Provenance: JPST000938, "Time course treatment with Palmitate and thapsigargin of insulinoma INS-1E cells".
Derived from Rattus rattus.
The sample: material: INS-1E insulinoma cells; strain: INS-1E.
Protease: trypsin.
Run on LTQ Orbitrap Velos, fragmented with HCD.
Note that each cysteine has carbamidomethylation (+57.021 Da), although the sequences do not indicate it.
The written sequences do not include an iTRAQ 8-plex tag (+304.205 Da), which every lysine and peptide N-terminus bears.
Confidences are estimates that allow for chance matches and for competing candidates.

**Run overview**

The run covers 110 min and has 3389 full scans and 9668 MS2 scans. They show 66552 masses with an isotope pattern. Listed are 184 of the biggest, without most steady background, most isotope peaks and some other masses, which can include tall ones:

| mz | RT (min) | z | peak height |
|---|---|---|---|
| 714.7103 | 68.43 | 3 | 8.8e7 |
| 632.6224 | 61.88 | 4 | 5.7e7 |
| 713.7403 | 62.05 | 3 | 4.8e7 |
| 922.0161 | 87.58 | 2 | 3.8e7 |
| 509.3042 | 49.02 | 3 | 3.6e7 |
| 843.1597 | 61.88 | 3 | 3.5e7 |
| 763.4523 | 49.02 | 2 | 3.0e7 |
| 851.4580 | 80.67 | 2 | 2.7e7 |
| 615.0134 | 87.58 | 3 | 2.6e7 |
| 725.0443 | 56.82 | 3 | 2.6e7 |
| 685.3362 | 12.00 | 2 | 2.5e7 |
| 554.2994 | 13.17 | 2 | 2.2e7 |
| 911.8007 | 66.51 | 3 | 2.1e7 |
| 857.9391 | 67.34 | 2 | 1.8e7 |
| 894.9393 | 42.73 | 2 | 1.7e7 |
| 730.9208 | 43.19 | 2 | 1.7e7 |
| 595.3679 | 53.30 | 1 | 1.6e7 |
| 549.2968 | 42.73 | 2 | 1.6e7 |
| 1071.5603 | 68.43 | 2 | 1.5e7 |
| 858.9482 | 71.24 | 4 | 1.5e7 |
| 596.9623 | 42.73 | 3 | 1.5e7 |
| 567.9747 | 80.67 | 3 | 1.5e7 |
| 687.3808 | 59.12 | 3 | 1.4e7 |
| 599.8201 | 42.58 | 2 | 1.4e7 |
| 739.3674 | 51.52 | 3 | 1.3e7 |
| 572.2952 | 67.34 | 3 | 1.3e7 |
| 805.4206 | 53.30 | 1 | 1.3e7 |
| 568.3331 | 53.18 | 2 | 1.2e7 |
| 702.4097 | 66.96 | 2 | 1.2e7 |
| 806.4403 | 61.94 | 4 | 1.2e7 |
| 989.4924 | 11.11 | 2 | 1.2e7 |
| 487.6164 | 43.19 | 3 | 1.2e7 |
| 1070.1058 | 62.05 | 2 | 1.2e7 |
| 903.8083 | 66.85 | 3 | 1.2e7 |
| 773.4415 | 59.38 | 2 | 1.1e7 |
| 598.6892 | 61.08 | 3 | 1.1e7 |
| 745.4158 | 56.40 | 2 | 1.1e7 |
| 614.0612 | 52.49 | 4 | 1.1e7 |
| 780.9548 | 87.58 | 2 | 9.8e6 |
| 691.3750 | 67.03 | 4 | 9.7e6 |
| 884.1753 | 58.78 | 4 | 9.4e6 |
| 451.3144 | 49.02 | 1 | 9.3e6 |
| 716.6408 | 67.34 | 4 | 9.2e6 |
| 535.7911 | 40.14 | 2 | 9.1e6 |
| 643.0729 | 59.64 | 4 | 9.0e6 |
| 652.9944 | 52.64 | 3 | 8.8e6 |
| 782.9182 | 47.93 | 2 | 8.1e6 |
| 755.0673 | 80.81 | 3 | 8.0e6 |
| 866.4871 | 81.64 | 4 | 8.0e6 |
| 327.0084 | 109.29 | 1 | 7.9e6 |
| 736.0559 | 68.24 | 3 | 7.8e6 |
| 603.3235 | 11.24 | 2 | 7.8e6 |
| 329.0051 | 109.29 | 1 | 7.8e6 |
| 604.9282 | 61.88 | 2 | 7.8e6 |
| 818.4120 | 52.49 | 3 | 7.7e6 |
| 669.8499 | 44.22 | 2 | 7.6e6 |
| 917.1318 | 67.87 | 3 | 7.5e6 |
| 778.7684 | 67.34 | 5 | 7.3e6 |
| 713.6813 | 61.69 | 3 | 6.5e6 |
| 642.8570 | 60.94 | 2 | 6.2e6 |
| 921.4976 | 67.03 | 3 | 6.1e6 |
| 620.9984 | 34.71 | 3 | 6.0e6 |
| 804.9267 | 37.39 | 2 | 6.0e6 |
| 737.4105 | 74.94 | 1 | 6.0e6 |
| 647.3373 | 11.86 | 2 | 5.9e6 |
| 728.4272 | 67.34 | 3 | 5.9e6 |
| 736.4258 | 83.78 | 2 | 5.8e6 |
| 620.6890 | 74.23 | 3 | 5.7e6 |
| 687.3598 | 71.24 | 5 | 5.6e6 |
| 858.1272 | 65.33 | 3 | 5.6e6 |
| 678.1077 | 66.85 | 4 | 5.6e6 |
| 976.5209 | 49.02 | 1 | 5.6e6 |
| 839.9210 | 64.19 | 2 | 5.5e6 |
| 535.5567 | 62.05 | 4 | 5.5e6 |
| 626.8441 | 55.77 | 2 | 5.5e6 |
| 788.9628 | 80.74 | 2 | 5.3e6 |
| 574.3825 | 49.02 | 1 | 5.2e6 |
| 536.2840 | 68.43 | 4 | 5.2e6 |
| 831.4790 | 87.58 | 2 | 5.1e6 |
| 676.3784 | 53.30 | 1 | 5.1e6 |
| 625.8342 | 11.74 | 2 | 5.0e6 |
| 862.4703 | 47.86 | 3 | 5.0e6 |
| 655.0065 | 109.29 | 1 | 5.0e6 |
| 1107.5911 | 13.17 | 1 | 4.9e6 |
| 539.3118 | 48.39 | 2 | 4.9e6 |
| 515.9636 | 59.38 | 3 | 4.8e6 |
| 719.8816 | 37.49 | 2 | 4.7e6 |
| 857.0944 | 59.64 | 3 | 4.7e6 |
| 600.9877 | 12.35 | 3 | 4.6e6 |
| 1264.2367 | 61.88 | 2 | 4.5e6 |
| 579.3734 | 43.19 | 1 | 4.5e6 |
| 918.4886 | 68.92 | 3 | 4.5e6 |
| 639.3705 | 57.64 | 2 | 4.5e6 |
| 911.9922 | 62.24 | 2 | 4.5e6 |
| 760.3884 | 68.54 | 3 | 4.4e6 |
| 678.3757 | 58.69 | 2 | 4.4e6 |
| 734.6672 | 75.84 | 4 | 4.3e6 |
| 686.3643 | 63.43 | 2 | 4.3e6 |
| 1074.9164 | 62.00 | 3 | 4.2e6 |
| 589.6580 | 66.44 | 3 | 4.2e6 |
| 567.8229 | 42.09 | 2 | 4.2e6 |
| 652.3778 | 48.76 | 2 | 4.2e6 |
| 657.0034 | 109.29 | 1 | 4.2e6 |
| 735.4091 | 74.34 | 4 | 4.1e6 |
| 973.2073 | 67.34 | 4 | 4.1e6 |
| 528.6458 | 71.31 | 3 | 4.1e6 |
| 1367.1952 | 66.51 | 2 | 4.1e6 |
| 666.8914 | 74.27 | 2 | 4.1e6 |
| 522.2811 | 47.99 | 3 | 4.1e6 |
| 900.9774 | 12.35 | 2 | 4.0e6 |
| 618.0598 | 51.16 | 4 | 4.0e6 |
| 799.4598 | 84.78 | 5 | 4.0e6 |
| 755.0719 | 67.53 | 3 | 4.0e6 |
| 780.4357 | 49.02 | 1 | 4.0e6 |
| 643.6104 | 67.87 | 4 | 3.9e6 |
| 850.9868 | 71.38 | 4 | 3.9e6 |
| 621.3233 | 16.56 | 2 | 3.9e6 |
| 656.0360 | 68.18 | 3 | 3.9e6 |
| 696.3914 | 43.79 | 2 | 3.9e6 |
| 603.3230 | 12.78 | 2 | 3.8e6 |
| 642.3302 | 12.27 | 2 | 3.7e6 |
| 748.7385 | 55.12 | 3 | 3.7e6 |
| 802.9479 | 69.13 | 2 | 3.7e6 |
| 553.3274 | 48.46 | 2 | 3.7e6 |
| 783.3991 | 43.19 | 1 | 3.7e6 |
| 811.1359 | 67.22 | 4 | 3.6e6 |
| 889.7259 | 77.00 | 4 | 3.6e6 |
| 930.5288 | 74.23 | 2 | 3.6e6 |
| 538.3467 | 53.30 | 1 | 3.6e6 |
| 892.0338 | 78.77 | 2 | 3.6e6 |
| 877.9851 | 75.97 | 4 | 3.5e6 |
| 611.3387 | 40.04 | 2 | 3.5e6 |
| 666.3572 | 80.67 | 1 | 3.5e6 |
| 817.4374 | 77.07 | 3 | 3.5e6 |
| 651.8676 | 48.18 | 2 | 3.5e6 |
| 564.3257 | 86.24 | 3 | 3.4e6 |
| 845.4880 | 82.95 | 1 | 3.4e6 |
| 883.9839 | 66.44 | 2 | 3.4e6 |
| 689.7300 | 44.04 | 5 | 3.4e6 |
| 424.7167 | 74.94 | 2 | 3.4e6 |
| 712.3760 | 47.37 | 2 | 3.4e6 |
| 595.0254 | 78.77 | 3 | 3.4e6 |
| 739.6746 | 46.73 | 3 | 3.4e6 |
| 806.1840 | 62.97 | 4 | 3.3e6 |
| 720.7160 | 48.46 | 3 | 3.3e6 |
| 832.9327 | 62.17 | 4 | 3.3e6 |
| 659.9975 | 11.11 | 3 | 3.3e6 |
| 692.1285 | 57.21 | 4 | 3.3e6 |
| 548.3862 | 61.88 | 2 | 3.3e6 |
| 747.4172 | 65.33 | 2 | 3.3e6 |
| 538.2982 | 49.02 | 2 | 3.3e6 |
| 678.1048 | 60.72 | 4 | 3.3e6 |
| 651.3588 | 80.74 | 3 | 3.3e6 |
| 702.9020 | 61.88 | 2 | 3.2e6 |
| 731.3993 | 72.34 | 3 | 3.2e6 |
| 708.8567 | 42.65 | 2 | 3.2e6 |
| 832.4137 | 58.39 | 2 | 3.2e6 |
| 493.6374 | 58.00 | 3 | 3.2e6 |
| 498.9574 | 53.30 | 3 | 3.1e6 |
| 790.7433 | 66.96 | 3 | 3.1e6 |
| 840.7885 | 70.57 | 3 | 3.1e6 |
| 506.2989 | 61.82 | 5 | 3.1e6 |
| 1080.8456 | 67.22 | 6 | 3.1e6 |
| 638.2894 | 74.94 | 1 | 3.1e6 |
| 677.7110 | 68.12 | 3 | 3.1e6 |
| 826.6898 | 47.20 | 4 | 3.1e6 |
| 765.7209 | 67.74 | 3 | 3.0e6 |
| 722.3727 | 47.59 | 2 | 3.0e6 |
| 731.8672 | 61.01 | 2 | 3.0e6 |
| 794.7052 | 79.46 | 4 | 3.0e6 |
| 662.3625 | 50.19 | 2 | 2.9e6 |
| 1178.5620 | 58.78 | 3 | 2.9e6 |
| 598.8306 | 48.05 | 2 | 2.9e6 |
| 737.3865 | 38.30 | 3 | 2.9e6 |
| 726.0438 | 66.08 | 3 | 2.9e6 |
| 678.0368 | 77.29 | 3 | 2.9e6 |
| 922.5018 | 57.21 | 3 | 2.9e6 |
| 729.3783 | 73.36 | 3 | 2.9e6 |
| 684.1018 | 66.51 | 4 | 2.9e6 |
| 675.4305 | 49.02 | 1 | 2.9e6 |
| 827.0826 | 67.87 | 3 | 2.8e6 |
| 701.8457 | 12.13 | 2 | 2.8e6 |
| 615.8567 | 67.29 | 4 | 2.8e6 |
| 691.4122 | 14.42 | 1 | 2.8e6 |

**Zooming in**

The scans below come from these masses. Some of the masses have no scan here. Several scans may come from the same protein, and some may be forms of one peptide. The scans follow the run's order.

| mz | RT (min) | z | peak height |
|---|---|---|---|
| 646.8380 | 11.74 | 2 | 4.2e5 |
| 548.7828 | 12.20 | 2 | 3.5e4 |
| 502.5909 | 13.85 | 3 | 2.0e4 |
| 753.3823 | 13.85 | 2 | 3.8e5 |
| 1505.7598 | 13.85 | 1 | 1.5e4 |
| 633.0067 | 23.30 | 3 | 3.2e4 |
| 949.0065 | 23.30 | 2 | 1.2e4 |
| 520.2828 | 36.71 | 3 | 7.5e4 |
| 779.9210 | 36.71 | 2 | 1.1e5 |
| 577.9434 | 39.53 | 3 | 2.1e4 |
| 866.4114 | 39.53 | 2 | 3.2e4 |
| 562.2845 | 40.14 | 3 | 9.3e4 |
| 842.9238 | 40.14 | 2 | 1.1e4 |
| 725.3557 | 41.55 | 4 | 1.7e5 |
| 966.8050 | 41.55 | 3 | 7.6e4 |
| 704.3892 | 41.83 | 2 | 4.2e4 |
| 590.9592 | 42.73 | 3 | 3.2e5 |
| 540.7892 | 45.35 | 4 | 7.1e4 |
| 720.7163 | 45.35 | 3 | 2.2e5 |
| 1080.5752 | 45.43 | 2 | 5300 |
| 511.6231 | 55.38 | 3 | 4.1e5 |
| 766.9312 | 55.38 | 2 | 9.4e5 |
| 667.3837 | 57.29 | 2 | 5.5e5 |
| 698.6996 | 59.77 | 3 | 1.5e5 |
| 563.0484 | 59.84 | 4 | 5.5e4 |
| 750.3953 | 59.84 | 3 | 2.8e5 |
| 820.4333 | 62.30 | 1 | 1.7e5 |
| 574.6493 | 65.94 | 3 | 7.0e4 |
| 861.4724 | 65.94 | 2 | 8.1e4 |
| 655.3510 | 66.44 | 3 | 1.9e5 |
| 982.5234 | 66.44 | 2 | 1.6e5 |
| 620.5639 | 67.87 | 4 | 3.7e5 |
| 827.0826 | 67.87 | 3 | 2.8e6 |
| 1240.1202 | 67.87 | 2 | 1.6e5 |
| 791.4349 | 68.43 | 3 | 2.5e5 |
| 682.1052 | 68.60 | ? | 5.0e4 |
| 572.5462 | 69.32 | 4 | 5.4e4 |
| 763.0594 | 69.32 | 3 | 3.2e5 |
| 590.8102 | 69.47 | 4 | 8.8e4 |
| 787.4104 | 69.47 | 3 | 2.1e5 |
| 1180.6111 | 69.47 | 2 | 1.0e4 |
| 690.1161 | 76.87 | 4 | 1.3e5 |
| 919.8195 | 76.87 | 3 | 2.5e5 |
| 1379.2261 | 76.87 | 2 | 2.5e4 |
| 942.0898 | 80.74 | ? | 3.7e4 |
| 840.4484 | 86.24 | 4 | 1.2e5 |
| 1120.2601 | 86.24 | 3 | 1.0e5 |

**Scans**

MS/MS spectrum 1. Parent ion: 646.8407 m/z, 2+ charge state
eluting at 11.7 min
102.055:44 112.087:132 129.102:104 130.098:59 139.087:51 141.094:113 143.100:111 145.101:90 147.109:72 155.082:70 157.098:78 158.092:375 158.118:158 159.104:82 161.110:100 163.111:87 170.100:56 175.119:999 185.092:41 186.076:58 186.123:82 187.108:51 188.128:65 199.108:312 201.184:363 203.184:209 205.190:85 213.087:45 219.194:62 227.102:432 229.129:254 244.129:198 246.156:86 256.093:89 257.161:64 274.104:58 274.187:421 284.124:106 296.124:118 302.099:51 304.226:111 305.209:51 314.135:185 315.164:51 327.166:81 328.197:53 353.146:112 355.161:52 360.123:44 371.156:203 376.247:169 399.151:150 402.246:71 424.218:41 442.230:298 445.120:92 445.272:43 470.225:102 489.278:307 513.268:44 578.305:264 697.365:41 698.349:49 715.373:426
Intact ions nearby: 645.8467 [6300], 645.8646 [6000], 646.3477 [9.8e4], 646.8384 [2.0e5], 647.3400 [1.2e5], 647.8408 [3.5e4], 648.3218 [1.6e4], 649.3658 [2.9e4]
Likeliest peptide: ASDPESGVAR
ID confidence: almost certain, 99%
Other candidates: -
Ion assignments: 175.119 is y1, 246.156 is y2, 402.246 is y4, 489.278 is y5, 715.373 is y7, 376.247 is b1, 578.305 is b3, 158.092 is y1-NH3, 229.129 is y2-NH3, 328.197 is y3-NH3, 697.365 is y7-H2O, 698.349 is y7-NH3, 445.272 is b2-H2O, 244.129 is SGV internal, 256.093 is ESG-H2O internal, 274.104 is ESG internal, 296.124 is PES-H2O internal, 314.135 is PES internal, 315.164 is SGVA internal, 371.156 is PESG internal, 470.225 is PESGV internal, 102.055 is immonium E, 112.087 is immonium R-NH3, 305.209 is whole tag

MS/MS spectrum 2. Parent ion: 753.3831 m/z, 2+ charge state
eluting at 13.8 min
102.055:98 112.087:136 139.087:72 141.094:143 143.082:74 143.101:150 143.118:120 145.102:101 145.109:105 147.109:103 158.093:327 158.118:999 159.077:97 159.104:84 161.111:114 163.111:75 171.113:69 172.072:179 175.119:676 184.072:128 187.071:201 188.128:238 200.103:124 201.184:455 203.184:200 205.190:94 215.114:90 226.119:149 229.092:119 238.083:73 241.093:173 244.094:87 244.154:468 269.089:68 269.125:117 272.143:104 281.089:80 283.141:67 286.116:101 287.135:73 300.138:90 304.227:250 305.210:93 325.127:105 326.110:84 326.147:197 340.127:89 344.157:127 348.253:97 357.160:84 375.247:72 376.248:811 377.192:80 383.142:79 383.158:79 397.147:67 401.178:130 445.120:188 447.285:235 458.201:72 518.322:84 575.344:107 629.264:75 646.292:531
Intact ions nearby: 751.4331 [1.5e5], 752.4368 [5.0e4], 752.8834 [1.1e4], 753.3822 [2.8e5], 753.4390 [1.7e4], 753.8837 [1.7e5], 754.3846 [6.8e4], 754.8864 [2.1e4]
Likeliest peptide: AAAGLGDGGGGGGER
ID confidence: highly likely, 90%
Other candidates: -
Ion assignments: 175.119 is y1, 646.292 is y8, 376.248 is b1, 447.285 is b2, 518.322 is b3, 575.344 is b4, 158.093 is y1-NH3, 287.135 is y2-NH3, 344.157 is y3-NH3, 401.178 is y4-NH3, 458.201 is y5-NH3, 629.264 is y8-NH3, 348.253 is a1, 172.072 is GGG internal, 200.103 is AAG internal, 229.092 is GGGG internal, 244.094 is GGE internal, 102.055 is immonium E, 112.087 is immonium R-NH3, 305.210 is whole tag

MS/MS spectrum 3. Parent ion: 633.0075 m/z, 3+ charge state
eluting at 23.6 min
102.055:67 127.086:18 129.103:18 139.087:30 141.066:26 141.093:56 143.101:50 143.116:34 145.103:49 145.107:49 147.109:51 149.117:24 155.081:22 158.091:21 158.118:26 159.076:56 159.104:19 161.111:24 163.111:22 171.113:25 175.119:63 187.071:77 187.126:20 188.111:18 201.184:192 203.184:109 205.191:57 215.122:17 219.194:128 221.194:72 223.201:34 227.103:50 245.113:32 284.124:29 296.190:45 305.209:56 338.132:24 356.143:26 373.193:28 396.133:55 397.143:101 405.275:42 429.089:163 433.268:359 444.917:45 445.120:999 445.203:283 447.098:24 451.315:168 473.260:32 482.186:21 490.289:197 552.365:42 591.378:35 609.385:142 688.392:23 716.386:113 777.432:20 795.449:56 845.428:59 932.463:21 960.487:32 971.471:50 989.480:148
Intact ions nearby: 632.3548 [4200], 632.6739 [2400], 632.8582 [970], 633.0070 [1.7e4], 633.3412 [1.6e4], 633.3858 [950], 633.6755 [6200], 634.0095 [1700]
Likeliest peptide: QGPEESGLGEGTK
ID confidence: almost certain, 99%
Other candidates: -
Ion assignments: 451.315 is y1, 552.365 is y2, 609.385 is y3, 795.449 is y5, 433.268 is b1, 490.289 is b2, 716.386 is b4, 845.428 is b5, 932.463 is b6, 989.480 is b7, 591.378 is y3-H2O, 296.190 is y3-H2O(2+), 777.432 is y5-H2O, 473.260 is b2-NH3, 971.471 is b7-H2O, 405.275 is a1, 688.392 is a4, 284.124 is GPE internal, 338.132 is PEE-H2O internal, 356.143 is PEE internal, 102.055 is immonium E, 305.209 is whole tag

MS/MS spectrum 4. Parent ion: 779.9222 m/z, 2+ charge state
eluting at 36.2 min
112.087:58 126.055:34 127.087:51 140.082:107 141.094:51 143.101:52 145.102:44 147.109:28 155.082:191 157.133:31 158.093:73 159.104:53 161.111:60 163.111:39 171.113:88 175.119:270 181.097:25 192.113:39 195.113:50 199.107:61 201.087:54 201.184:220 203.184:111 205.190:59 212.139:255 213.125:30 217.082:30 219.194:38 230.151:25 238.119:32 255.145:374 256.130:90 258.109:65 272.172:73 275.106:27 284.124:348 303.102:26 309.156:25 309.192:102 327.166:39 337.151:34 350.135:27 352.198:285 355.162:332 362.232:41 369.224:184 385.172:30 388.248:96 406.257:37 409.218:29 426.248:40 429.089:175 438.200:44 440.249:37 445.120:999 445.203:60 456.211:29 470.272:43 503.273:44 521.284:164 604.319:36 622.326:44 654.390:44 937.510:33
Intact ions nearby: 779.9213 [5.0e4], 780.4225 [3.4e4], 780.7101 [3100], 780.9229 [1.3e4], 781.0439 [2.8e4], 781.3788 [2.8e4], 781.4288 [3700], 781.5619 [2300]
Likeliest peptide: TDTPGEAITPPR
ID confidence: almost certain, 99%
Other candidates: -
Ion assignments: 175.119 is y1, 272.172 is y2, 369.224 is y3, 470.272 is y4, 654.390 is y6, 937.510 is y9, 406.257 is b1, 521.284 is b2, 158.093 is y1-NH3, 255.145 is y2-NH3, 352.198 is y3-NH3, 503.273 is b2-H2O, 604.319 is b3-H2O, 238.119 is TPG-H2O internal, 256.130 is TPG internal, 258.109 is GEA internal, 284.124 is PGE internal, 355.162 is PGEA internal, 385.172 is TPGE internal, 112.087 is immonium R-NH3

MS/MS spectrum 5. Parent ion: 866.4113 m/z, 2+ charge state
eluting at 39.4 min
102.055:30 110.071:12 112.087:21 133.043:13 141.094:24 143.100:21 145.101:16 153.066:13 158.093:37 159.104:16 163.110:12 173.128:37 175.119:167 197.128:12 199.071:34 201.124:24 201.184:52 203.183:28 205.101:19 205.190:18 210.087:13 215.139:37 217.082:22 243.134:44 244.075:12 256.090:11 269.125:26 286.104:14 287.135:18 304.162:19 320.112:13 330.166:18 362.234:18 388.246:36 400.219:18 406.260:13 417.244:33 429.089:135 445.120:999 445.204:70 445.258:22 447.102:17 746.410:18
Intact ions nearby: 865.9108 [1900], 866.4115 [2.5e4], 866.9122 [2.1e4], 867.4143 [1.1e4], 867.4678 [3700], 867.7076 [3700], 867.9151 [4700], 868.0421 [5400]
Likeliest peptide: TCM(ox)GSESLELER
ID confidence: highly likely, 90%
Other candidates: -
Ion assignments: 175.119 is y1, 304.162 is y2, 417.244 is y3, 746.410 is y6, 406.260 is b1, 158.093 is y1-NH3, 287.135 is y2-NH3, 400.219 is y3-NH3, 102.055 is immonium E, 112.087 is immonium R-NH3, 133.043 is immonium C(cam)

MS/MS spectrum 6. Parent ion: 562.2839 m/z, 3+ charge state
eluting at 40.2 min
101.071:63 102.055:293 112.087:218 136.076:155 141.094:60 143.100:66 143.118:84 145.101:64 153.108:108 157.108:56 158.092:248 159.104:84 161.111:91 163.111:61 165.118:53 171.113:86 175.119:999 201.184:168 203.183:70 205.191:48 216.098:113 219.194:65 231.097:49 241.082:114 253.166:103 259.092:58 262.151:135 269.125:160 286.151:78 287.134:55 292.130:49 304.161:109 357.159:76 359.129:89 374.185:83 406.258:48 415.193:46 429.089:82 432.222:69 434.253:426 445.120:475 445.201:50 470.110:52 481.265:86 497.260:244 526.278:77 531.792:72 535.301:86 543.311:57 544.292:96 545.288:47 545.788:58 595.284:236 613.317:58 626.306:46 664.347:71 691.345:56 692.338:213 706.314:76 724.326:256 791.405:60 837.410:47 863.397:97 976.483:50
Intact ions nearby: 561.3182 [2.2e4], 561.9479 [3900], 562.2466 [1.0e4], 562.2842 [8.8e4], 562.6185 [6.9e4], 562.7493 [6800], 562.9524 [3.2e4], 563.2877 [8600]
Likeliest peptide: EEELREYQER
ID confidence: almost certain, 99%
Other candidates: -
Ion assignments: 175.119 is y1, 304.161 is y2, 432.222 is y3, 595.284 is y4, 724.326 is y5, 497.260 is y7(2+), 626.306 is y9(2+), 434.253 is b1, 692.338 is b3, 481.265 is b5(2+), 545.788 is b6(2+), 691.345 is b8(2+), 157.108 is y1-H2O, 158.092 is y1-NH3, 286.151 is y2-H2O, 287.134 is y2-NH3, 415.193 is y3-NH3, 706.314 is y5-H2O, 863.397 is y6-NH3, 976.483 is y7-NH3, 545.288 is b2-H2O, 406.258 is a1, 535.301 is a2, 664.347 is a3, 231.097 is EE-CO internal, 241.082 is EE-H2O internal, 259.092 is EE internal, 292.130 is YQ internal, 101.071 is immonium Q, 102.055 is immonium E, 112.087 is immonium R-NH3, 136.076 is immonium Y

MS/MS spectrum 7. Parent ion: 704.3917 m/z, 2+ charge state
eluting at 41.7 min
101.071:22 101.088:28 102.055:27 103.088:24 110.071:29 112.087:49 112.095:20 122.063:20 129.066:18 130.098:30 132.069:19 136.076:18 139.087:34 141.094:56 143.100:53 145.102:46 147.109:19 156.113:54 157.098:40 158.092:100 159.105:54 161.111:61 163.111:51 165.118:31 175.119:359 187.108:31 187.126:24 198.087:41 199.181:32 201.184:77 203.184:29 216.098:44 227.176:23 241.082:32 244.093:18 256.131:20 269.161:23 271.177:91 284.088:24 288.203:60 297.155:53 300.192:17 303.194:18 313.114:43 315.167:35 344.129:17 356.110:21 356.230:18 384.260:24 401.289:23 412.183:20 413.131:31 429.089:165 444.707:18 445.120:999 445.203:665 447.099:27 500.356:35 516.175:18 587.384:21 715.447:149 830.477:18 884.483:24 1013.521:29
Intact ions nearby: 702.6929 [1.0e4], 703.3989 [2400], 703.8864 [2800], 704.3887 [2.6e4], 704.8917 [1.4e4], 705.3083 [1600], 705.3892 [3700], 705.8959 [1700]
Likeliest peptide: no reliable match

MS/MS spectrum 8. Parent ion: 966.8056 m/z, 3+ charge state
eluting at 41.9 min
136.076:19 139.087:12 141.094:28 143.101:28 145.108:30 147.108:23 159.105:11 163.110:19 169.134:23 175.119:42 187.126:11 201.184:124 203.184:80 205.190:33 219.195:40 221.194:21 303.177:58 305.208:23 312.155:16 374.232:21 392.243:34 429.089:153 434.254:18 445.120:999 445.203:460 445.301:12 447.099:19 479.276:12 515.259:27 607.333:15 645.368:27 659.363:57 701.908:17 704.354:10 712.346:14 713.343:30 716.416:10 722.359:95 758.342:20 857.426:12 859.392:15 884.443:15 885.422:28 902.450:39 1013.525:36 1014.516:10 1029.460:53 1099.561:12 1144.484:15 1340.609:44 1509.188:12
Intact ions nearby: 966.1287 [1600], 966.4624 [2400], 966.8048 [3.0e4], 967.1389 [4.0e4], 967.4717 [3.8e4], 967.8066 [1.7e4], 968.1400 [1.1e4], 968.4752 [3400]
Likeliest peptide: SSQDYKIPVDSM(ox)TNEM(ox)EQR
ID confidence: highly likely, 90%
Other candidates: -
Ion assignments: 175.119 is y1, 303.177 is y2, 392.243 is b1, 479.276 is b2, 607.333 is b3, 722.359 is b4, 885.422 is b5, 659.363 is b6(2+), 515.259 is y4-CH4SO, 758.342 is y6-CH4SO, 859.392 is y7-CH4SO, 704.354 is b4-H2O, 857.426 is a5, 136.076 is immonium Y, 305.208 is whole tag

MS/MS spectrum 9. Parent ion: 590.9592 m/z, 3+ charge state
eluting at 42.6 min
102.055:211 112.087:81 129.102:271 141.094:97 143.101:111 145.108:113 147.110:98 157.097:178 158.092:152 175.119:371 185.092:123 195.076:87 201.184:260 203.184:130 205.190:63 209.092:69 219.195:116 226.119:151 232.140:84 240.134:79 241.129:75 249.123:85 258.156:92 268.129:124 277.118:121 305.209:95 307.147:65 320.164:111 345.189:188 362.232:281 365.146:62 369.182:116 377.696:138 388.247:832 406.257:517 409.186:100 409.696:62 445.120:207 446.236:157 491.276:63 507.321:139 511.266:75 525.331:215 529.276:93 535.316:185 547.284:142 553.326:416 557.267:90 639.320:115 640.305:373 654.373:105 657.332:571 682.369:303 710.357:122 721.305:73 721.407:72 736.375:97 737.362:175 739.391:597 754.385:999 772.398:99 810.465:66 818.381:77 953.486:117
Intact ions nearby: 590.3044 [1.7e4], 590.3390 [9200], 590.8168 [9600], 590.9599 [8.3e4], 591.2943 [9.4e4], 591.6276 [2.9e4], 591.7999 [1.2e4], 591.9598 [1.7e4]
Likeliest peptide: no reliable match

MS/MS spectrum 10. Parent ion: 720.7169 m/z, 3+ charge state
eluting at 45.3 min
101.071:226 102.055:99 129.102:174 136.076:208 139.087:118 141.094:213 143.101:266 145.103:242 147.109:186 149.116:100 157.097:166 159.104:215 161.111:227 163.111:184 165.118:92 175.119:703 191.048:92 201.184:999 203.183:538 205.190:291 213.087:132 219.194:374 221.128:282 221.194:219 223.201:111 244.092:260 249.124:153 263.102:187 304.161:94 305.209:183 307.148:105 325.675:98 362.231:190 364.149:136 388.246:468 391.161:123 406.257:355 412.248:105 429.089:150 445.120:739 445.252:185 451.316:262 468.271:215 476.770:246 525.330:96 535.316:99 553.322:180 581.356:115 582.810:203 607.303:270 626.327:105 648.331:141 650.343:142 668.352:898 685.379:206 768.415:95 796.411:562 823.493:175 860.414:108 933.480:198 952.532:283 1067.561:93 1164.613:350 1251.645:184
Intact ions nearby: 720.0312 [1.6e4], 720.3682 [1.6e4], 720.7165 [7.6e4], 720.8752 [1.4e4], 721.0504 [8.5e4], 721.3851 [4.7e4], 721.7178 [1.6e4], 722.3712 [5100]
Likeliest peptide: TFDQLSPDESKER
ID confidence: almost certain, 99%
Other candidates: -
Ion assignments: 175.119 is y1, 304.161 is y2, 823.493 is y4, 412.248 is y4(2+), 952.532 is y5, 476.770 is y5(2+), 1067.561 is y6, 1164.613 is y7, 582.810 is y7(2+), 1251.645 is y8, 626.327 is y8(2+), 406.257 is b1, 553.322 is b2, 668.352 is b3, 796.411 is b4, 535.316 is b2-H2O, 650.343 is b3-H2O, 525.330 is a2, 768.415 is a4, 391.161 is FDQ internal, 101.071 is immonium Q, 102.055 is immonium E, 305.209 is whole tag

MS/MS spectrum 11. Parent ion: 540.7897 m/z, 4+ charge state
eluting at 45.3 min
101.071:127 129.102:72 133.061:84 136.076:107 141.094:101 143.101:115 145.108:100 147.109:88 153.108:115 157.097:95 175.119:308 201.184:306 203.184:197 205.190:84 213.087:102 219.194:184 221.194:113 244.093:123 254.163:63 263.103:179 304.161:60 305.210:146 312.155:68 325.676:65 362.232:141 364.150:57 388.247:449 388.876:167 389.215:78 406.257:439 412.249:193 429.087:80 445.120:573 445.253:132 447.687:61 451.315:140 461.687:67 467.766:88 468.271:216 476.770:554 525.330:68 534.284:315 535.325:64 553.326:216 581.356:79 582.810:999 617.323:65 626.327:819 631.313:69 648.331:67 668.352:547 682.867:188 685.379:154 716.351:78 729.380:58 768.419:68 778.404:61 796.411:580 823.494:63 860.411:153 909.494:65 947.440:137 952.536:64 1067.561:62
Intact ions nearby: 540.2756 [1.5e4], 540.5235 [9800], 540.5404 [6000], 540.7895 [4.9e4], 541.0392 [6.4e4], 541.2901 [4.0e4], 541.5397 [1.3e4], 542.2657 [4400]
Same neutral mass as scan 10, in a different charge state and at about the same time. Shared peaks include scan 10's y2, y4, y4(2+), y5, y5(2+), y6, y7(2+) and y8(2+).
Likeliest peptide: TFDQLSPDESKER
ID confidence: almost certain, 99%
Other candidates: -
Ion assignments: 175.119 is y1, 304.161 is y2, 823.494 is y4, 412.249 is y4(2+), 952.536 is y5, 476.770 is y5(2+), 1067.561 is y6, 534.284 is y6(2+), 582.810 is y7(2+), 388.876 is y7(3+), 626.327 is y8(2+), 682.867 is y9(2+), 406.257 is b1, 553.326 is b2, 668.352 is b3, 796.411 is b4, 909.494 is b5, 467.766 is y5-H2O(2+), 617.323 is y8-H2O(2+), 778.404 is b4-H2O, 525.330 is a2, 768.419 is a4, 213.087 is PD internal, 244.093 is DQ internal, 263.103 is FD internal, 101.071 is immonium Q, 305.210 is whole tag, 389.215 is y7(3+) iso1

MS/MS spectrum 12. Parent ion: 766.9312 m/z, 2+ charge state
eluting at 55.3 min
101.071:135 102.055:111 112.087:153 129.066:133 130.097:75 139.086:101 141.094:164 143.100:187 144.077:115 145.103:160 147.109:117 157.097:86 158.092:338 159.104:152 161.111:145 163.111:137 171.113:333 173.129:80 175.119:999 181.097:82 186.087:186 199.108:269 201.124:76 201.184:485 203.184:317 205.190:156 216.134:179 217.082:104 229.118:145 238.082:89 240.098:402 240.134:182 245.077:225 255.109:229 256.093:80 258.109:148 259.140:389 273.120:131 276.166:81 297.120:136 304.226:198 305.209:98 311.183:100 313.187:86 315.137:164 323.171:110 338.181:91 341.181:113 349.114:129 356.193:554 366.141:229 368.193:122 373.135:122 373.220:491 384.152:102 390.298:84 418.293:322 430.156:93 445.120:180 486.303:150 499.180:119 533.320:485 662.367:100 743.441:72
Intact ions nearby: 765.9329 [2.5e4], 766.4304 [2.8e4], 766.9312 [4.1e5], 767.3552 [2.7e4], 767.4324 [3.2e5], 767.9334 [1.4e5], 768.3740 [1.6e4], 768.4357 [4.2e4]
Likeliest peptide: LDEQGSIIPTR
ID confidence: almost certain, 99%
Other candidates: -
Ion assignments: 175.119 is y1, 276.166 is y2, 373.220 is y3, 486.303 is y4, 743.441 is y7, 418.293 is b1, 533.320 is b2, 662.367 is b3, 158.092 is y1-NH3, 259.140 is y2-NH3, 356.193 is y3-NH3, 390.298 is a1, 255.109 is QGS-H2O internal, 273.120 is QGS internal, 373.135 is DEQ internal, 430.156 is DEQG internal, 101.071 is immonium Q, 102.055 is immonium E, 112.087 is immonium R-NH3, 305.209 is whole tag

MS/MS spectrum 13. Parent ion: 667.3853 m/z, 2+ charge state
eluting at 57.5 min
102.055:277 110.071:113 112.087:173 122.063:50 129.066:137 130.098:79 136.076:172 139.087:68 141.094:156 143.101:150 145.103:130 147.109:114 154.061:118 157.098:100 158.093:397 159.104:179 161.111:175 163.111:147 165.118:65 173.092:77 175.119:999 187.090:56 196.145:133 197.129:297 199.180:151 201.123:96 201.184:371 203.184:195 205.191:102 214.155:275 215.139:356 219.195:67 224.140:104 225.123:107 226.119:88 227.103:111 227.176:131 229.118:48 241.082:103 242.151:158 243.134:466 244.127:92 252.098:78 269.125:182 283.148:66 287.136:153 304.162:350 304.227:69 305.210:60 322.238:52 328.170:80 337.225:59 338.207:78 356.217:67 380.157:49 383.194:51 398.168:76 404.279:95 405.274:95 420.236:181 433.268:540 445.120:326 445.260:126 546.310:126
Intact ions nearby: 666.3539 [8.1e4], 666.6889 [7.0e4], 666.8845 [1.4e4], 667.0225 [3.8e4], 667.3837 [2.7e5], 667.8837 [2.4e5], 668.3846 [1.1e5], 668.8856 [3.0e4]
Likeliest peptide: QILELEER
ID confidence: highly likely, 85%
Other candidates: QLLEELER (less likely, 15%)
Different peptides fit this precursor.
Ion assignments under the best match: 175.119 is y1, 304.162 is y2, 546.310 is y4, 433.268 is b1, 158.093 is y1-NH3, 287.136 is y2-NH3, 405.274 is a1, 338.207 is ILE-H2O internal, 356.217 is ILE internal, 102.055 is immonium E, 112.087 is immonium R-NH3, 305.210 is whole tag

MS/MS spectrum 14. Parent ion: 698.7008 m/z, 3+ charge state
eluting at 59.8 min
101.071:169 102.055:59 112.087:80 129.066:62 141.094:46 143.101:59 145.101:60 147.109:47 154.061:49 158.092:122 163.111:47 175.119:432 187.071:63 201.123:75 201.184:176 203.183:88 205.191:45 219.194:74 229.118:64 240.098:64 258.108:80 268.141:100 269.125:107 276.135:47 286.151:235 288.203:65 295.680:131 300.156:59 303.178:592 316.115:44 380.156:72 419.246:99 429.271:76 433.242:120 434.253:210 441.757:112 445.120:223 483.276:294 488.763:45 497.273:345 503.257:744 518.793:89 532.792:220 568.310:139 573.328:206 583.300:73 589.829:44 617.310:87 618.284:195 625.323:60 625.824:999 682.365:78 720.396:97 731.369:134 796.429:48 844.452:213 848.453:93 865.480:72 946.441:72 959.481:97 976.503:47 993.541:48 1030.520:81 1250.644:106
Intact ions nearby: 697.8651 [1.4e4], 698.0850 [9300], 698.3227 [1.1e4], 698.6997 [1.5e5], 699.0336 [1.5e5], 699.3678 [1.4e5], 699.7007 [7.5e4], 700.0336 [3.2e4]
Likeliest peptide: ERFQQAADLIDAEQR
ID confidence: almost certain, 99%
Other candidates: -
Ion assignments: 175.119 is y1, 303.178 is y2, 503.257 is y4, 618.284 is y5, 731.369 is y6, 844.452 is y7, 959.481 is y8, 1030.520 is y9, 434.253 is b1, 295.680 is b2(2+), 865.480 is b4, 433.242 is b4(2+), 993.541 is b5, 497.273 is b5(2+), 532.792 is b6(2+), 568.310 is b7(2+), 1250.644 is b8, 625.824 is b8(2+), 682.365 is b9(2+), 796.429 is b11(2+), 158.092 is y1-NH3, 286.151 is y2-NH3, 573.328 is b2-NH3, 720.396 is b3-NH3, 848.453 is b4-NH3, 488.763 is b5-NH3(2+), 617.310 is b8-NH3(2+), 187.071 is AD internal, 201.123 is DL-CO internal, 229.118 is DL internal, 240.098 is EQ-H2O internal, 258.108 is EQ internal, 276.135 is FQ internal, 300.156 is ADL internal, 316.115 is DAE internal, 101.071 is immonium Q, 102.055 is immonium E, 112.087 is immonium R-NH3

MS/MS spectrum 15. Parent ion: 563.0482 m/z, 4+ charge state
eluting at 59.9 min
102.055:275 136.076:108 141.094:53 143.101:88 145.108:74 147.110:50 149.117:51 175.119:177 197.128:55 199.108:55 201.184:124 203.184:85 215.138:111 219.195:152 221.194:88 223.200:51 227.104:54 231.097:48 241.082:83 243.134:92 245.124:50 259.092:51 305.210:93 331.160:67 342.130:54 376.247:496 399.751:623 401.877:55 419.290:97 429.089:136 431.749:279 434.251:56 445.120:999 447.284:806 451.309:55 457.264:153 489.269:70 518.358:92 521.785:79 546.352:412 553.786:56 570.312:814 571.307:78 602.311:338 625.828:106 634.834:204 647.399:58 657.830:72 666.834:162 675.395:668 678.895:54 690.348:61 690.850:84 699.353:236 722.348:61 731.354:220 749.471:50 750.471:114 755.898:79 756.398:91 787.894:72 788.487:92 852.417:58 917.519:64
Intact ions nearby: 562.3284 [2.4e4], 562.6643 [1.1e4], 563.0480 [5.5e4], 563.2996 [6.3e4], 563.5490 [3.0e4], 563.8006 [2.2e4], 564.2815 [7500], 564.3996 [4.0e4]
Likeliest peptide: AAVELEEPEDARIM(ox)LSR
ID confidence: almost certain, 99%
Other candidates: -
Ion assignments: 175.119 is y1, 431.749 is y7(2+), 489.269 is y8(2+), 553.786 is y9(2+), 602.311 is y10(2+), 401.877 is y10(3+), 666.834 is y11(2+), 731.354 is y12(2+), 787.894 is y13(2+), 852.417 is y14(2+), 376.247 is b1, 447.284 is b2, 546.352 is b3, 675.395 is b4, 788.487 is b5, 917.519 is b6, 245.124 is y2-NH3, 399.751 is y7-CH4SO(2+), 457.264 is y8-CH4SO(2+), 521.785 is y9-CH4SO(2+), 570.312 is y10-CH4SO(2+), 634.834 is y11-CH4SO(2+), 657.830 is y11-H2O(2+), 699.353 is y12-CH4SO(2+), 722.348 is y12-H2O(2+), 755.898 is y13-CH4SO(2+), 419.290 is a2, 518.358 is a3, 647.399 is a4, 199.108 is EP-CO internal, 215.138 is EL-CO internal, 227.104 is EP internal, 231.097 is EE-CO internal, 241.082 is EE-H2O internal, 243.134 is EL internal, 259.092 is EE internal, 342.130 is PED internal, 102.055 is immonium E, 305.210 is whole tag, 756.398 is y13-CH4SO(2+) iso1

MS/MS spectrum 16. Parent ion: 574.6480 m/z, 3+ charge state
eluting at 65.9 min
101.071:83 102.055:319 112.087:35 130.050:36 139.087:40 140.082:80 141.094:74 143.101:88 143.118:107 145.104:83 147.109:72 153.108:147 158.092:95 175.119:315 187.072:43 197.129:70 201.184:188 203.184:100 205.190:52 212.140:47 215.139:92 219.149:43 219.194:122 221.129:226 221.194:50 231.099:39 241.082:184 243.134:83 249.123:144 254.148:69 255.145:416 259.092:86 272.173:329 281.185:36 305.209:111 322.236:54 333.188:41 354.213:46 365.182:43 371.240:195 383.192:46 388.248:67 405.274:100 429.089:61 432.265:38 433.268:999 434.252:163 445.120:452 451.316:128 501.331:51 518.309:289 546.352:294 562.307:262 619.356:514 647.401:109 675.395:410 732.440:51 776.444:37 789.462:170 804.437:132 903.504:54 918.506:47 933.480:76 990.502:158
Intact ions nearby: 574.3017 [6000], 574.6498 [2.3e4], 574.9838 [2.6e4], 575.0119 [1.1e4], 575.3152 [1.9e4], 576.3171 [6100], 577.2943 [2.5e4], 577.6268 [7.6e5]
Likeliest peptide: QLEEEGITFVPR
ID confidence: almost certain, 99%
Other candidates: -
Ion assignments: 175.119 is y1, 272.173 is y2, 371.240 is y3, 518.309 is y4, 619.356 is y5, 732.440 is y6, 789.462 is y7, 918.506 is y8, 433.268 is b1, 546.352 is b2, 675.395 is b3, 804.437 is b4, 933.480 is b5, 990.502 is b6, 158.092 is y1-NH3, 255.145 is y2-NH3, 354.213 is y3-NH3, 405.274 is a1, 647.401 is a3, 776.444 is a4, 187.072 is EG internal, 197.129 is VP internal, 215.139 is IT internal, 221.129 is TF-CO internal, 231.099 is EE-CO internal, 241.082 is EE-H2O internal, 243.134 is LE internal, 249.123 is TF internal, 259.092 is EE internal, 101.071 is immonium Q, 102.055 is immonium E, 112.087 is immonium R-NH3, 305.209 is whole tag

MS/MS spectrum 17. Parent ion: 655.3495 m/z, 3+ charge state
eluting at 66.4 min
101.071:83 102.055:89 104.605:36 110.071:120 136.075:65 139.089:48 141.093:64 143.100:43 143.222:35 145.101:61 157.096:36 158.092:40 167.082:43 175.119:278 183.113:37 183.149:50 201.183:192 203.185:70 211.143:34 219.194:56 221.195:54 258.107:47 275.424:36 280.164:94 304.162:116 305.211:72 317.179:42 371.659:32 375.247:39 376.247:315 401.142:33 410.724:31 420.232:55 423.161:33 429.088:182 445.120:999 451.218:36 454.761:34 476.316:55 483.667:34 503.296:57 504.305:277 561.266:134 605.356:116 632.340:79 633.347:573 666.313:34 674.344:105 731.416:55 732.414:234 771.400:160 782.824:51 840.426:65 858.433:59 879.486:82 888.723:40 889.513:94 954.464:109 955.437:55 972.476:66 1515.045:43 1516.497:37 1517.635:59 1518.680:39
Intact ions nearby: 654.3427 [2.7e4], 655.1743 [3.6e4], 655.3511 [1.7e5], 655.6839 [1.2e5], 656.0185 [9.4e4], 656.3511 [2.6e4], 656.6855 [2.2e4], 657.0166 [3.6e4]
Likeliest peptide: AQEVFLNSPLQEER
ID confidence: almost certain, 99%
Other candidates: -
Ion assignments: 175.119 is y1, 304.162 is y2, 561.266 is y4, 674.344 is y5, 771.400 is y6, 858.433 is y7, 972.476 is y8, 376.247 is b1, 504.305 is b2, 633.347 is b3, 732.414 is b4, 879.486 is b5, 158.092 is y1-NH3, 840.426 is y7-H2O, 954.464 is y8-H2O, 955.437 is y8-NH3, 476.316 is a2, 605.356 is a3, 183.149 is PL-CO internal, 211.143 is PL internal, 258.107 is QE internal, 101.071 is immonium Q, 102.055 is immonium E, 305.211 is whole tag

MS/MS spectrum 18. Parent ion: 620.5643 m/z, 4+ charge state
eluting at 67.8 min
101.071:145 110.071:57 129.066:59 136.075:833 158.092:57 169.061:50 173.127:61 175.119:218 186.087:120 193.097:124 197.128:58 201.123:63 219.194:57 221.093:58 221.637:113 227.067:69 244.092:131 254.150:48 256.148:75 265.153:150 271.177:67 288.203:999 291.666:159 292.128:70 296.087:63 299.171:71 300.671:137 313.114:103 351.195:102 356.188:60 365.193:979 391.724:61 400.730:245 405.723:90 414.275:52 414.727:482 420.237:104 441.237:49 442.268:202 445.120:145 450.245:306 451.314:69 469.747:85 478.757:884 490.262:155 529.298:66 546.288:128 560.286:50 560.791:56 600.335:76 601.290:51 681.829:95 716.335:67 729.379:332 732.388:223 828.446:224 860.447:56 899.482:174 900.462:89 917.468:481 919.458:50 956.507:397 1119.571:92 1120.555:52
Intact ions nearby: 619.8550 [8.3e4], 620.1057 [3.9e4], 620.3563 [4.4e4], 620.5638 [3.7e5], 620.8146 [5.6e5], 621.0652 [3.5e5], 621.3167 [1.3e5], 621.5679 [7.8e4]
Likeliest peptide: HSAEVAGYQDSIGQLESDLR
ID confidence: almost certain, 99%
Other candidates: -
Ion assignments: 175.119 is y1, 288.203 is y2, 490.262 is y4, 732.388 is y6, 860.447 is y7, 917.468 is y8, 442.268 is b1, 221.637 is b1(2+), 529.298 is b2, 265.153 is b2(2+), 600.335 is b3, 300.671 is b3(2+), 729.379 is b4, 365.193 is b4(2+), 828.446 is b5, 414.727 is b5(2+), 899.482 is b6, 450.245 is b6(2+), 956.507 is b7, 478.757 is b7(2+), 1119.571 is b8, 560.286 is b8(2+), 681.829 is b10(2+), 158.092 is y1-NH3, 271.177 is y2-NH3, 601.290 is y5-H2O, 256.148 is b2-H2O(2+), 291.666 is b3-H2O(2+), 356.188 is b4-H2O(2+), 405.723 is b5-H2O(2+), 441.237 is b6-H2O(2+), 469.747 is b7-H2O(2+), 716.335 is b11-H2O(2+), 414.275 is a1, 129.066 is AG internal, 173.127 is SI-CO internal, 186.087 is GQ internal, 193.097 is GY-CO internal, 201.123 is SI internal, 221.093 is GY internal, 244.092 is QD internal, 292.128 is YQ internal, 299.171 is IGQ internal, 101.071 is immonium Q, 110.071 is immonium H, 136.075 is immonium Y, 560.791 is b8(2+) iso1, 1120.555 is b8 iso1

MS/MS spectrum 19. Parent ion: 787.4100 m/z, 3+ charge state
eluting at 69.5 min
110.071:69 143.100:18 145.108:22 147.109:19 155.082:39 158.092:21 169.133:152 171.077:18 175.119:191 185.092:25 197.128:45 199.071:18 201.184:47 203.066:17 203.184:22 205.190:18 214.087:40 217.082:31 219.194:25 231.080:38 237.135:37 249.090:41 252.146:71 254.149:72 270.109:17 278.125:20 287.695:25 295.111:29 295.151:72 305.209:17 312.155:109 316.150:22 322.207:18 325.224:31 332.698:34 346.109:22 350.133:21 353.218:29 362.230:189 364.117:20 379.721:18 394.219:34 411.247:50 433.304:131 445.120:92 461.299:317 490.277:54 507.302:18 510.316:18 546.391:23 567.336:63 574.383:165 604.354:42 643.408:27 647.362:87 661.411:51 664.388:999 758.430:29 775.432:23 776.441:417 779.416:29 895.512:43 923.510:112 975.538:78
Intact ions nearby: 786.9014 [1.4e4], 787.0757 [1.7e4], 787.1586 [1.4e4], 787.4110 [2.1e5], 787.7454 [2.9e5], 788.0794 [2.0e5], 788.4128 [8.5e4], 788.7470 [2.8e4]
Likeliest peptide: GVLSDFM(ox)TDVPVDPGVVHR
ID confidence: almost certain, 99%
Other candidates: -
Ion assignments: 175.119 is y1, 411.247 is y3, 510.316 is y4, 567.336 is y5, 664.388 is y6, 332.698 is y6(2+), 779.416 is y7, 975.538 is y9, 362.230 is b1, 461.299 is b2, 574.383 is b3, 661.411 is b4, 776.441 is b5, 923.510 is b6, 158.092 is y1-NH3, 295.151 is y2-NH3, 394.219 is y3-NH3, 647.362 is y6-NH3, 643.408 is b4-H2O, 758.430 is b5-H2O, 433.304 is a2, 546.391 is a3, 895.512 is a6, 155.082 is PG internal, 169.133 is VP-CO internal, 197.128 is VP internal, 199.071 is TD-H2O internal, 203.066 is SD internal, 217.082 is TD internal, 231.080 is M(ox)T-H2O internal, 237.135 is VH internal, 249.090 is M(ox)T internal, 254.149 is PGV internal, 270.109 is DPG internal, 295.111 is FM(ox) internal, 312.155 is DVP internal, 316.150 is LSD internal, 346.109 is M(ox)TD-H2O internal, 350.133 is SDF internal, 353.218 is PGVV internal, 364.117 is M(ox)TD internal, 490.277 is PGVVH internal, 110.071 is immonium H, 305.209 is whole tag

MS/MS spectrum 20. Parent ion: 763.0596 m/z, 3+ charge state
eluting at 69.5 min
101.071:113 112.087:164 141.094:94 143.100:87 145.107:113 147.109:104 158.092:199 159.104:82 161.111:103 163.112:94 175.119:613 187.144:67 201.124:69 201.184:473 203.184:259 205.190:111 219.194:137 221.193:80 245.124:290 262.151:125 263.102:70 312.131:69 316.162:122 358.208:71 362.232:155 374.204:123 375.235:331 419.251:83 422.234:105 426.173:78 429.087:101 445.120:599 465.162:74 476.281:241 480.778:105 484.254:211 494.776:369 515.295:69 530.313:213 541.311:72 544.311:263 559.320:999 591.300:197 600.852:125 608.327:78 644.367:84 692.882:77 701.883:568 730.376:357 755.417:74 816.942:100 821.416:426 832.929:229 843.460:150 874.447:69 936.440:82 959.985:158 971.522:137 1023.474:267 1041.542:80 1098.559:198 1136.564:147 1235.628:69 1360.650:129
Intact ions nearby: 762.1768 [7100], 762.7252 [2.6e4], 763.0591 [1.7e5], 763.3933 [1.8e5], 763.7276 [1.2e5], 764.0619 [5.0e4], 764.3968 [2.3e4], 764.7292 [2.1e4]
Likeliest peptide: GGGDRLQVISDFDM(ox)TLSR
ID confidence: almost certain, 99%
Other candidates: -
Ion assignments: 175.119 is y1, 262.151 is y2, 375.235 is y3, 362.232 is b1, 419.251 is b2, 476.281 is b3, 591.300 is b4, 374.204 is b5(2+), 494.776 is b7(2+), 544.311 is b8(2+), 600.852 is b9(2+), 644.367 is b10(2+), 701.883 is b11(2+), 832.929 is b13(2+), 158.092 is y1-NH3, 245.124 is y2-NH3, 358.208 is y3-NH3, 559.320 is y5-CH4SO, 821.416 is y7-CH4SO, 936.440 is y8-CH4SO, 1023.474 is y9-CH4SO, 1136.564 is y10-CH4SO, 1235.628 is y11-CH4SO, 730.376 is b5-NH3, 843.460 is b6-NH3, 422.234 is b6-NH3(2+), 971.522 is b7-NH3, 692.882 is b11-H2O(2+), 201.124 is IS internal, 263.102 is DF internal, 465.162 is SDFD internal, 101.071 is immonium Q, 112.087 is immonium R-NH3

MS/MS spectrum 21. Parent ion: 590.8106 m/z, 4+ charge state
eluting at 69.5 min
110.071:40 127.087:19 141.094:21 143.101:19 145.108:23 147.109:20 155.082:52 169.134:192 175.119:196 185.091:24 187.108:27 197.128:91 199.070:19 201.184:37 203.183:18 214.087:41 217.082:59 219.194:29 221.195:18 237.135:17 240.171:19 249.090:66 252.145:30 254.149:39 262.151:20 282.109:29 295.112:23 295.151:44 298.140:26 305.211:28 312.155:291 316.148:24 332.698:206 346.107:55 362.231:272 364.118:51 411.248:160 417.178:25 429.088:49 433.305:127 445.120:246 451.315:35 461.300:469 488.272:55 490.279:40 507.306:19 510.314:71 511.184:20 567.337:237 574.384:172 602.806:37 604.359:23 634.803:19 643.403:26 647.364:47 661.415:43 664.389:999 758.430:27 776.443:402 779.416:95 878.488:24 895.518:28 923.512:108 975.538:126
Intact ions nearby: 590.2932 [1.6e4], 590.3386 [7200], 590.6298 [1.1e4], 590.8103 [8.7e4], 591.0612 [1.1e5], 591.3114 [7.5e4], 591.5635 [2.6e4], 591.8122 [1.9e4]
The same neutral mass as scan 19, in a different charge state and at about the same time. Recurring here: scan 19's y1, y3, y4, y5, y6, y6(2+), y7 and y9.
Likeliest peptide: GVLSDFM(ox)TDVPVDPGVVHR
ID confidence: almost certain, 99%
Other candidates: -
Ion assignments: 175.119 is y1, 411.248 is y3, 510.314 is y4, 567.337 is y5, 664.389 is y6, 332.698 is y6(2+), 779.416 is y7, 878.488 is y8, 975.538 is y9, 488.272 is y9(2+), 362.231 is b1, 461.300 is b2, 574.384 is b3, 661.415 is b4, 776.443 is b5, 923.512 is b6, 295.151 is y2-NH3, 647.364 is y6-NH3, 643.403 is b4-H2O, 758.430 is b5-H2O, 433.305 is a2, 895.518 is a6, 127.087 is PG-CO internal, 155.082 is PG internal, 169.134 is VP-CO internal, 197.128 is VP internal, 199.070 is TD-H2O internal, 217.082 is TD internal, 237.135 is VH internal, 249.090 is M(ox)T internal, 254.149 is PGV internal, 295.112 is FM(ox) internal, 298.140 is LSD-H2O internal, 312.155 is DVP internal, 316.148 is LSD internal, 346.107 is M(ox)TD-H2O internal, 364.118 is M(ox)TD internal, 490.279 is PGVVH internal, 511.184 is DFM(ox)T internal, 110.071 is immonium H, 305.211 is whole tag

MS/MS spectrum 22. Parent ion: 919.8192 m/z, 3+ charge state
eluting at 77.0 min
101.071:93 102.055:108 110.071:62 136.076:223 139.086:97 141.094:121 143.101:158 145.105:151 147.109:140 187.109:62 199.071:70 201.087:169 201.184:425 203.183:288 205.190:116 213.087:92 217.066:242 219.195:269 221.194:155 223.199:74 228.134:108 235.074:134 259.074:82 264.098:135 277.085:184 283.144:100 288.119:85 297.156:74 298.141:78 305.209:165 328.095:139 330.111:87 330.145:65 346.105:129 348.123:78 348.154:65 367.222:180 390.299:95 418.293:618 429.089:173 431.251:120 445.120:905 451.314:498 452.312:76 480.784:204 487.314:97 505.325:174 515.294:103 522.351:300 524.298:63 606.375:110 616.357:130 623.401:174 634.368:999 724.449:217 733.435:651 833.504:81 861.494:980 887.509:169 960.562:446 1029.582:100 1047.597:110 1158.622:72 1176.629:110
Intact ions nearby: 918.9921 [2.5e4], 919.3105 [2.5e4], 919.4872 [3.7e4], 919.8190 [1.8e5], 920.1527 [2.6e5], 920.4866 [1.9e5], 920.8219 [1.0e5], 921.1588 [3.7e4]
Likeliest peptide: LSEVQVSEAEM(ox)SLFYTTAK
ID confidence: almost certain, 99%
Other candidates: -
Ion assignments: 451.314 is y1, 522.351 is y2, 623.401 is y3, 724.449 is y4, 887.509 is y5, 418.293 is b1, 505.325 is b2, 634.368 is b3, 733.435 is b4, 861.494 is b5, 960.562 is b6, 1047.597 is b7, 1176.629 is b8, 487.314 is b2-H2O, 616.357 is b3-H2O, 1029.582 is b7-H2O, 1158.622 is b8-H2O, 390.299 is a1, 606.375 is a3, 833.504 is a5, 187.109 is VS internal, 201.087 is EA internal, 217.066 is M(ox)S-H2O internal, 228.134 is VQ internal, 235.074 is M(ox)S internal, 259.074 is EM(ox)-H2O internal, 277.085 is EM(ox) internal, 288.119 is SEA internal, 330.111 is AEM(ox)-H2O internal, 330.145 is M(ox)SL-H2O internal, 348.123 is AEM(ox) internal, 348.154 is M(ox)SL internal, 101.071 is immonium Q, 102.055 is immonium E, 136.076 is immonium Y, 305.209 is whole tag, 452.312 is y1 iso1

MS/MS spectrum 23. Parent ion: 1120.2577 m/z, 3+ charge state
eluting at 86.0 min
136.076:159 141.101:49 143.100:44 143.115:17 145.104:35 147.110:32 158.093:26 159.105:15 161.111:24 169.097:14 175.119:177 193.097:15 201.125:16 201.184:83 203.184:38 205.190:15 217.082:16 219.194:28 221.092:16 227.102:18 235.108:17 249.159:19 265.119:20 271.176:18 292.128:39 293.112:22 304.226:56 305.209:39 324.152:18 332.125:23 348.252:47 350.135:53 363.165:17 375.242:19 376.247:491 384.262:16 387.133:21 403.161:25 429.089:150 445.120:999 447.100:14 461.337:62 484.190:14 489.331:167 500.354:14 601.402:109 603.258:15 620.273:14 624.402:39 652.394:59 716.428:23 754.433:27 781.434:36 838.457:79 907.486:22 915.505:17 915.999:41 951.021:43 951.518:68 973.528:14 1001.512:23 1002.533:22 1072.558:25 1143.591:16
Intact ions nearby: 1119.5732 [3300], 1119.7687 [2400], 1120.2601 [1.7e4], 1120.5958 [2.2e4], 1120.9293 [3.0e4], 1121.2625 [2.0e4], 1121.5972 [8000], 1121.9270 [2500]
Likeliest peptide: ALYEGYAAVTDAPPECFLTLRDTVLLR
ID confidence: almost certain, 99%
Other candidates: -
Ion assignments: 175.119 is y1, 500.354 is y4, 601.402 is y5, 716.428 is y6, 915.505 is y15(2+), 951.021 is y16(2+), 376.247 is b1, 489.331 is b2, 652.394 is b3, 781.434 is b4, 838.457 is b5, 1001.512 is b6, 1072.558 is b7, 1143.591 is b8, 158.093 is y1-NH3, 271.176 is y2-NH3, 384.262 is y3-NH3, 348.252 is a1, 461.337 is a2, 624.402 is a3, 973.528 is a6, 141.101 is AP-CO internal, 169.097 is AP internal, 193.097 is GY-CO internal, 201.125 is VT internal, 217.082 is TD internal, 221.092 is GY internal, 227.102 is PE internal, 235.108 is YA internal, 265.119 is YE-CO internal, 292.128 is GYA internal, 293.112 is YE internal, 324.152 is PPE internal, 332.125 is YEG-H2O internal, 350.135 is YEG internal, 363.165 is GYAA internal, 387.133 is PEC internal, 484.190 is PPEC internal, 136.076 is immonium Y, 305.209 is whole tag, 951.518 is y16(2+) iso1

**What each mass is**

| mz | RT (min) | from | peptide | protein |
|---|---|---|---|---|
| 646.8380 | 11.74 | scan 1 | ASDPESGVAR | Ddx56 |
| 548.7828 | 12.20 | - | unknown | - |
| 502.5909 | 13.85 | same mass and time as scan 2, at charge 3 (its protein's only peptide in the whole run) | AAAGLGDGGGGGGER | Rufy1 (rests on one peptide) |
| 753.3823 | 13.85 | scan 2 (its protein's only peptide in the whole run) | AAAGLGDGGGGGGER | Rufy1 (rests on one peptide) |
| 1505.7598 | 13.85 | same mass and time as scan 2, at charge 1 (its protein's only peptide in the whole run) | AAAGLGDGGGGGGER | Rufy1 (rests on one peptide) |
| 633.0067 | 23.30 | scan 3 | QGPEESGLGEGTK | Myo18a |
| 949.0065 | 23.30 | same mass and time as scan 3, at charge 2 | QGPEESGLGEGTK | Myo18a |
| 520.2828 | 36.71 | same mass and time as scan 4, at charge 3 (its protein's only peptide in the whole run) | TDTPGEAITPPR | Mesd (rests on one peptide) |
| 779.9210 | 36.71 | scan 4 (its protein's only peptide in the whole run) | TDTPGEAITPPR | Mesd (rests on one peptide) |
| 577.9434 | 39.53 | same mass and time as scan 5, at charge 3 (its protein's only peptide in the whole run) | TCM(ox)GSESLELER | Mterf4 (rests on one peptide) |
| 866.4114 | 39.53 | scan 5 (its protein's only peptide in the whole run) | TCM(ox)GSESLELER | Mterf4 (rests on one peptide) |
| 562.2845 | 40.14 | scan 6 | EEELREYQER | Eif3a |
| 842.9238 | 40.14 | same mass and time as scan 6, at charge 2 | EEELREYQER | Eif3a |
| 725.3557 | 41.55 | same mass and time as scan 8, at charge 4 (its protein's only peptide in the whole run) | SSQDYKIPVDSM(ox)TNEM(ox)EQR | Ints7 (rests on one peptide) |
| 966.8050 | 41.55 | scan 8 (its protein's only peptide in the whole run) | SSQDYKIPVDSM(ox)TNEM(ox)EQR | Ints7 (rests on one peptide) |
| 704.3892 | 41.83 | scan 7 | unknown | - |
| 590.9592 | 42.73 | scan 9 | unknown | - |
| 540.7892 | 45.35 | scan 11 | TFDQLSPDESKER | Rcn1 |
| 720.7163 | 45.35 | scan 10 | TFDQLSPDESKER | Rcn1 |
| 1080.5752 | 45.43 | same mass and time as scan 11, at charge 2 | TFDQLSPDESKER | Rcn1 |
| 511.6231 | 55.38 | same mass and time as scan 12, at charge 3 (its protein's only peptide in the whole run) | LDEQGSIIPTR | Anapc4 (rests on one peptide) |
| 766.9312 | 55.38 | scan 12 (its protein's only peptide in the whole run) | LDEQGSIIPTR | Anapc4 (rests on one peptide) |
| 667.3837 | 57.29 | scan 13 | QILELEER | Ina |
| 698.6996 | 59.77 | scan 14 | ERFQQAADLIDAEQR | Sbno1 |
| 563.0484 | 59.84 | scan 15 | AAVELEEPEDARIM(ox)LSR | Prpf6 |
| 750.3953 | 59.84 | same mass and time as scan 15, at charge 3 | AAVELEEPEDARIM(ox)LSR | Prpf6 |
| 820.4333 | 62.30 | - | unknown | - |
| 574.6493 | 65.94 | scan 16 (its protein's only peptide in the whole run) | QLEEEGITFVPR | Sec14l1 (rests on one peptide) |
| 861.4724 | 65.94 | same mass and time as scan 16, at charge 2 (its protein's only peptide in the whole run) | QLEEEGITFVPR | Sec14l1 (rests on one peptide) |
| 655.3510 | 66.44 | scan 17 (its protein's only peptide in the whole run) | AQEVFLNSPLQEER | Ncoa4 (rests on one peptide) |
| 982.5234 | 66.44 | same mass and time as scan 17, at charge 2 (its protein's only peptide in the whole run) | AQEVFLNSPLQEER | Ncoa4 (rests on one peptide) |
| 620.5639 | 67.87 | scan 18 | HSAEVAGYQDSIGQLESDLR | Ina |
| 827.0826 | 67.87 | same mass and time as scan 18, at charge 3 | HSAEVAGYQDSIGQLESDLR | Ina |
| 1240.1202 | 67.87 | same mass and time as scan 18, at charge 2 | HSAEVAGYQDSIGQLESDLR | Ina |
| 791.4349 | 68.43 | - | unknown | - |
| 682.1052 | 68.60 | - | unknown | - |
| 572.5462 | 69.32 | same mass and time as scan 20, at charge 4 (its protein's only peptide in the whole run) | GGGDRLQVISDFDM(ox)TLSR | Nt5c3b (rests on one peptide) |
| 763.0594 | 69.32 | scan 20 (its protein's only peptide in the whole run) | GGGDRLQVISDFDM(ox)TLSR | Nt5c3b (rests on one peptide) |
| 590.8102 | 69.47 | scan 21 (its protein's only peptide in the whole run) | GVLSDFM(ox)TDVPVDPGVVHR | Tpd52l2 (rests on one peptide) |
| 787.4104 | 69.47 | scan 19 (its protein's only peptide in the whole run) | GVLSDFM(ox)TDVPVDPGVVHR | Tpd52l2 (rests on one peptide) |
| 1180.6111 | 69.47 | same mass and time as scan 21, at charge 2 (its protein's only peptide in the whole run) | GVLSDFM(ox)TDVPVDPGVVHR | Tpd52l2 (rests on one peptide) |
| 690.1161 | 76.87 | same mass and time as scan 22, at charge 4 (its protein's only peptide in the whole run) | LSEVQVSEAEM(ox)SLFYTTAK | Dhx37 (rests on one peptide) |
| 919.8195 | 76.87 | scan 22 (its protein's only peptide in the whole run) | LSEVQVSEAEM(ox)SLFYTTAK | Dhx37 (rests on one peptide) |
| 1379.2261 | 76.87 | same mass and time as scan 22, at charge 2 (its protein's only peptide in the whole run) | LSEVQVSEAEM(ox)SLFYTTAK | Dhx37 (rests on one peptide) |
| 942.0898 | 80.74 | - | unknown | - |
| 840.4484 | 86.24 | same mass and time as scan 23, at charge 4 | ALYEGYAAVTDAPPECFLTLRDTVLLR | Dpp3 |
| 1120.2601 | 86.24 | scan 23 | ALYEGYAAVTDAPPECFLTLRDTVLLR | Dpp3 |

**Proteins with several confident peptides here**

- Scans 13 and 18: 2 peptides of Alpha-internexin (Ina, P23565, Rattus norvegicus). These scans cover residues 339-366 of its 505 residues.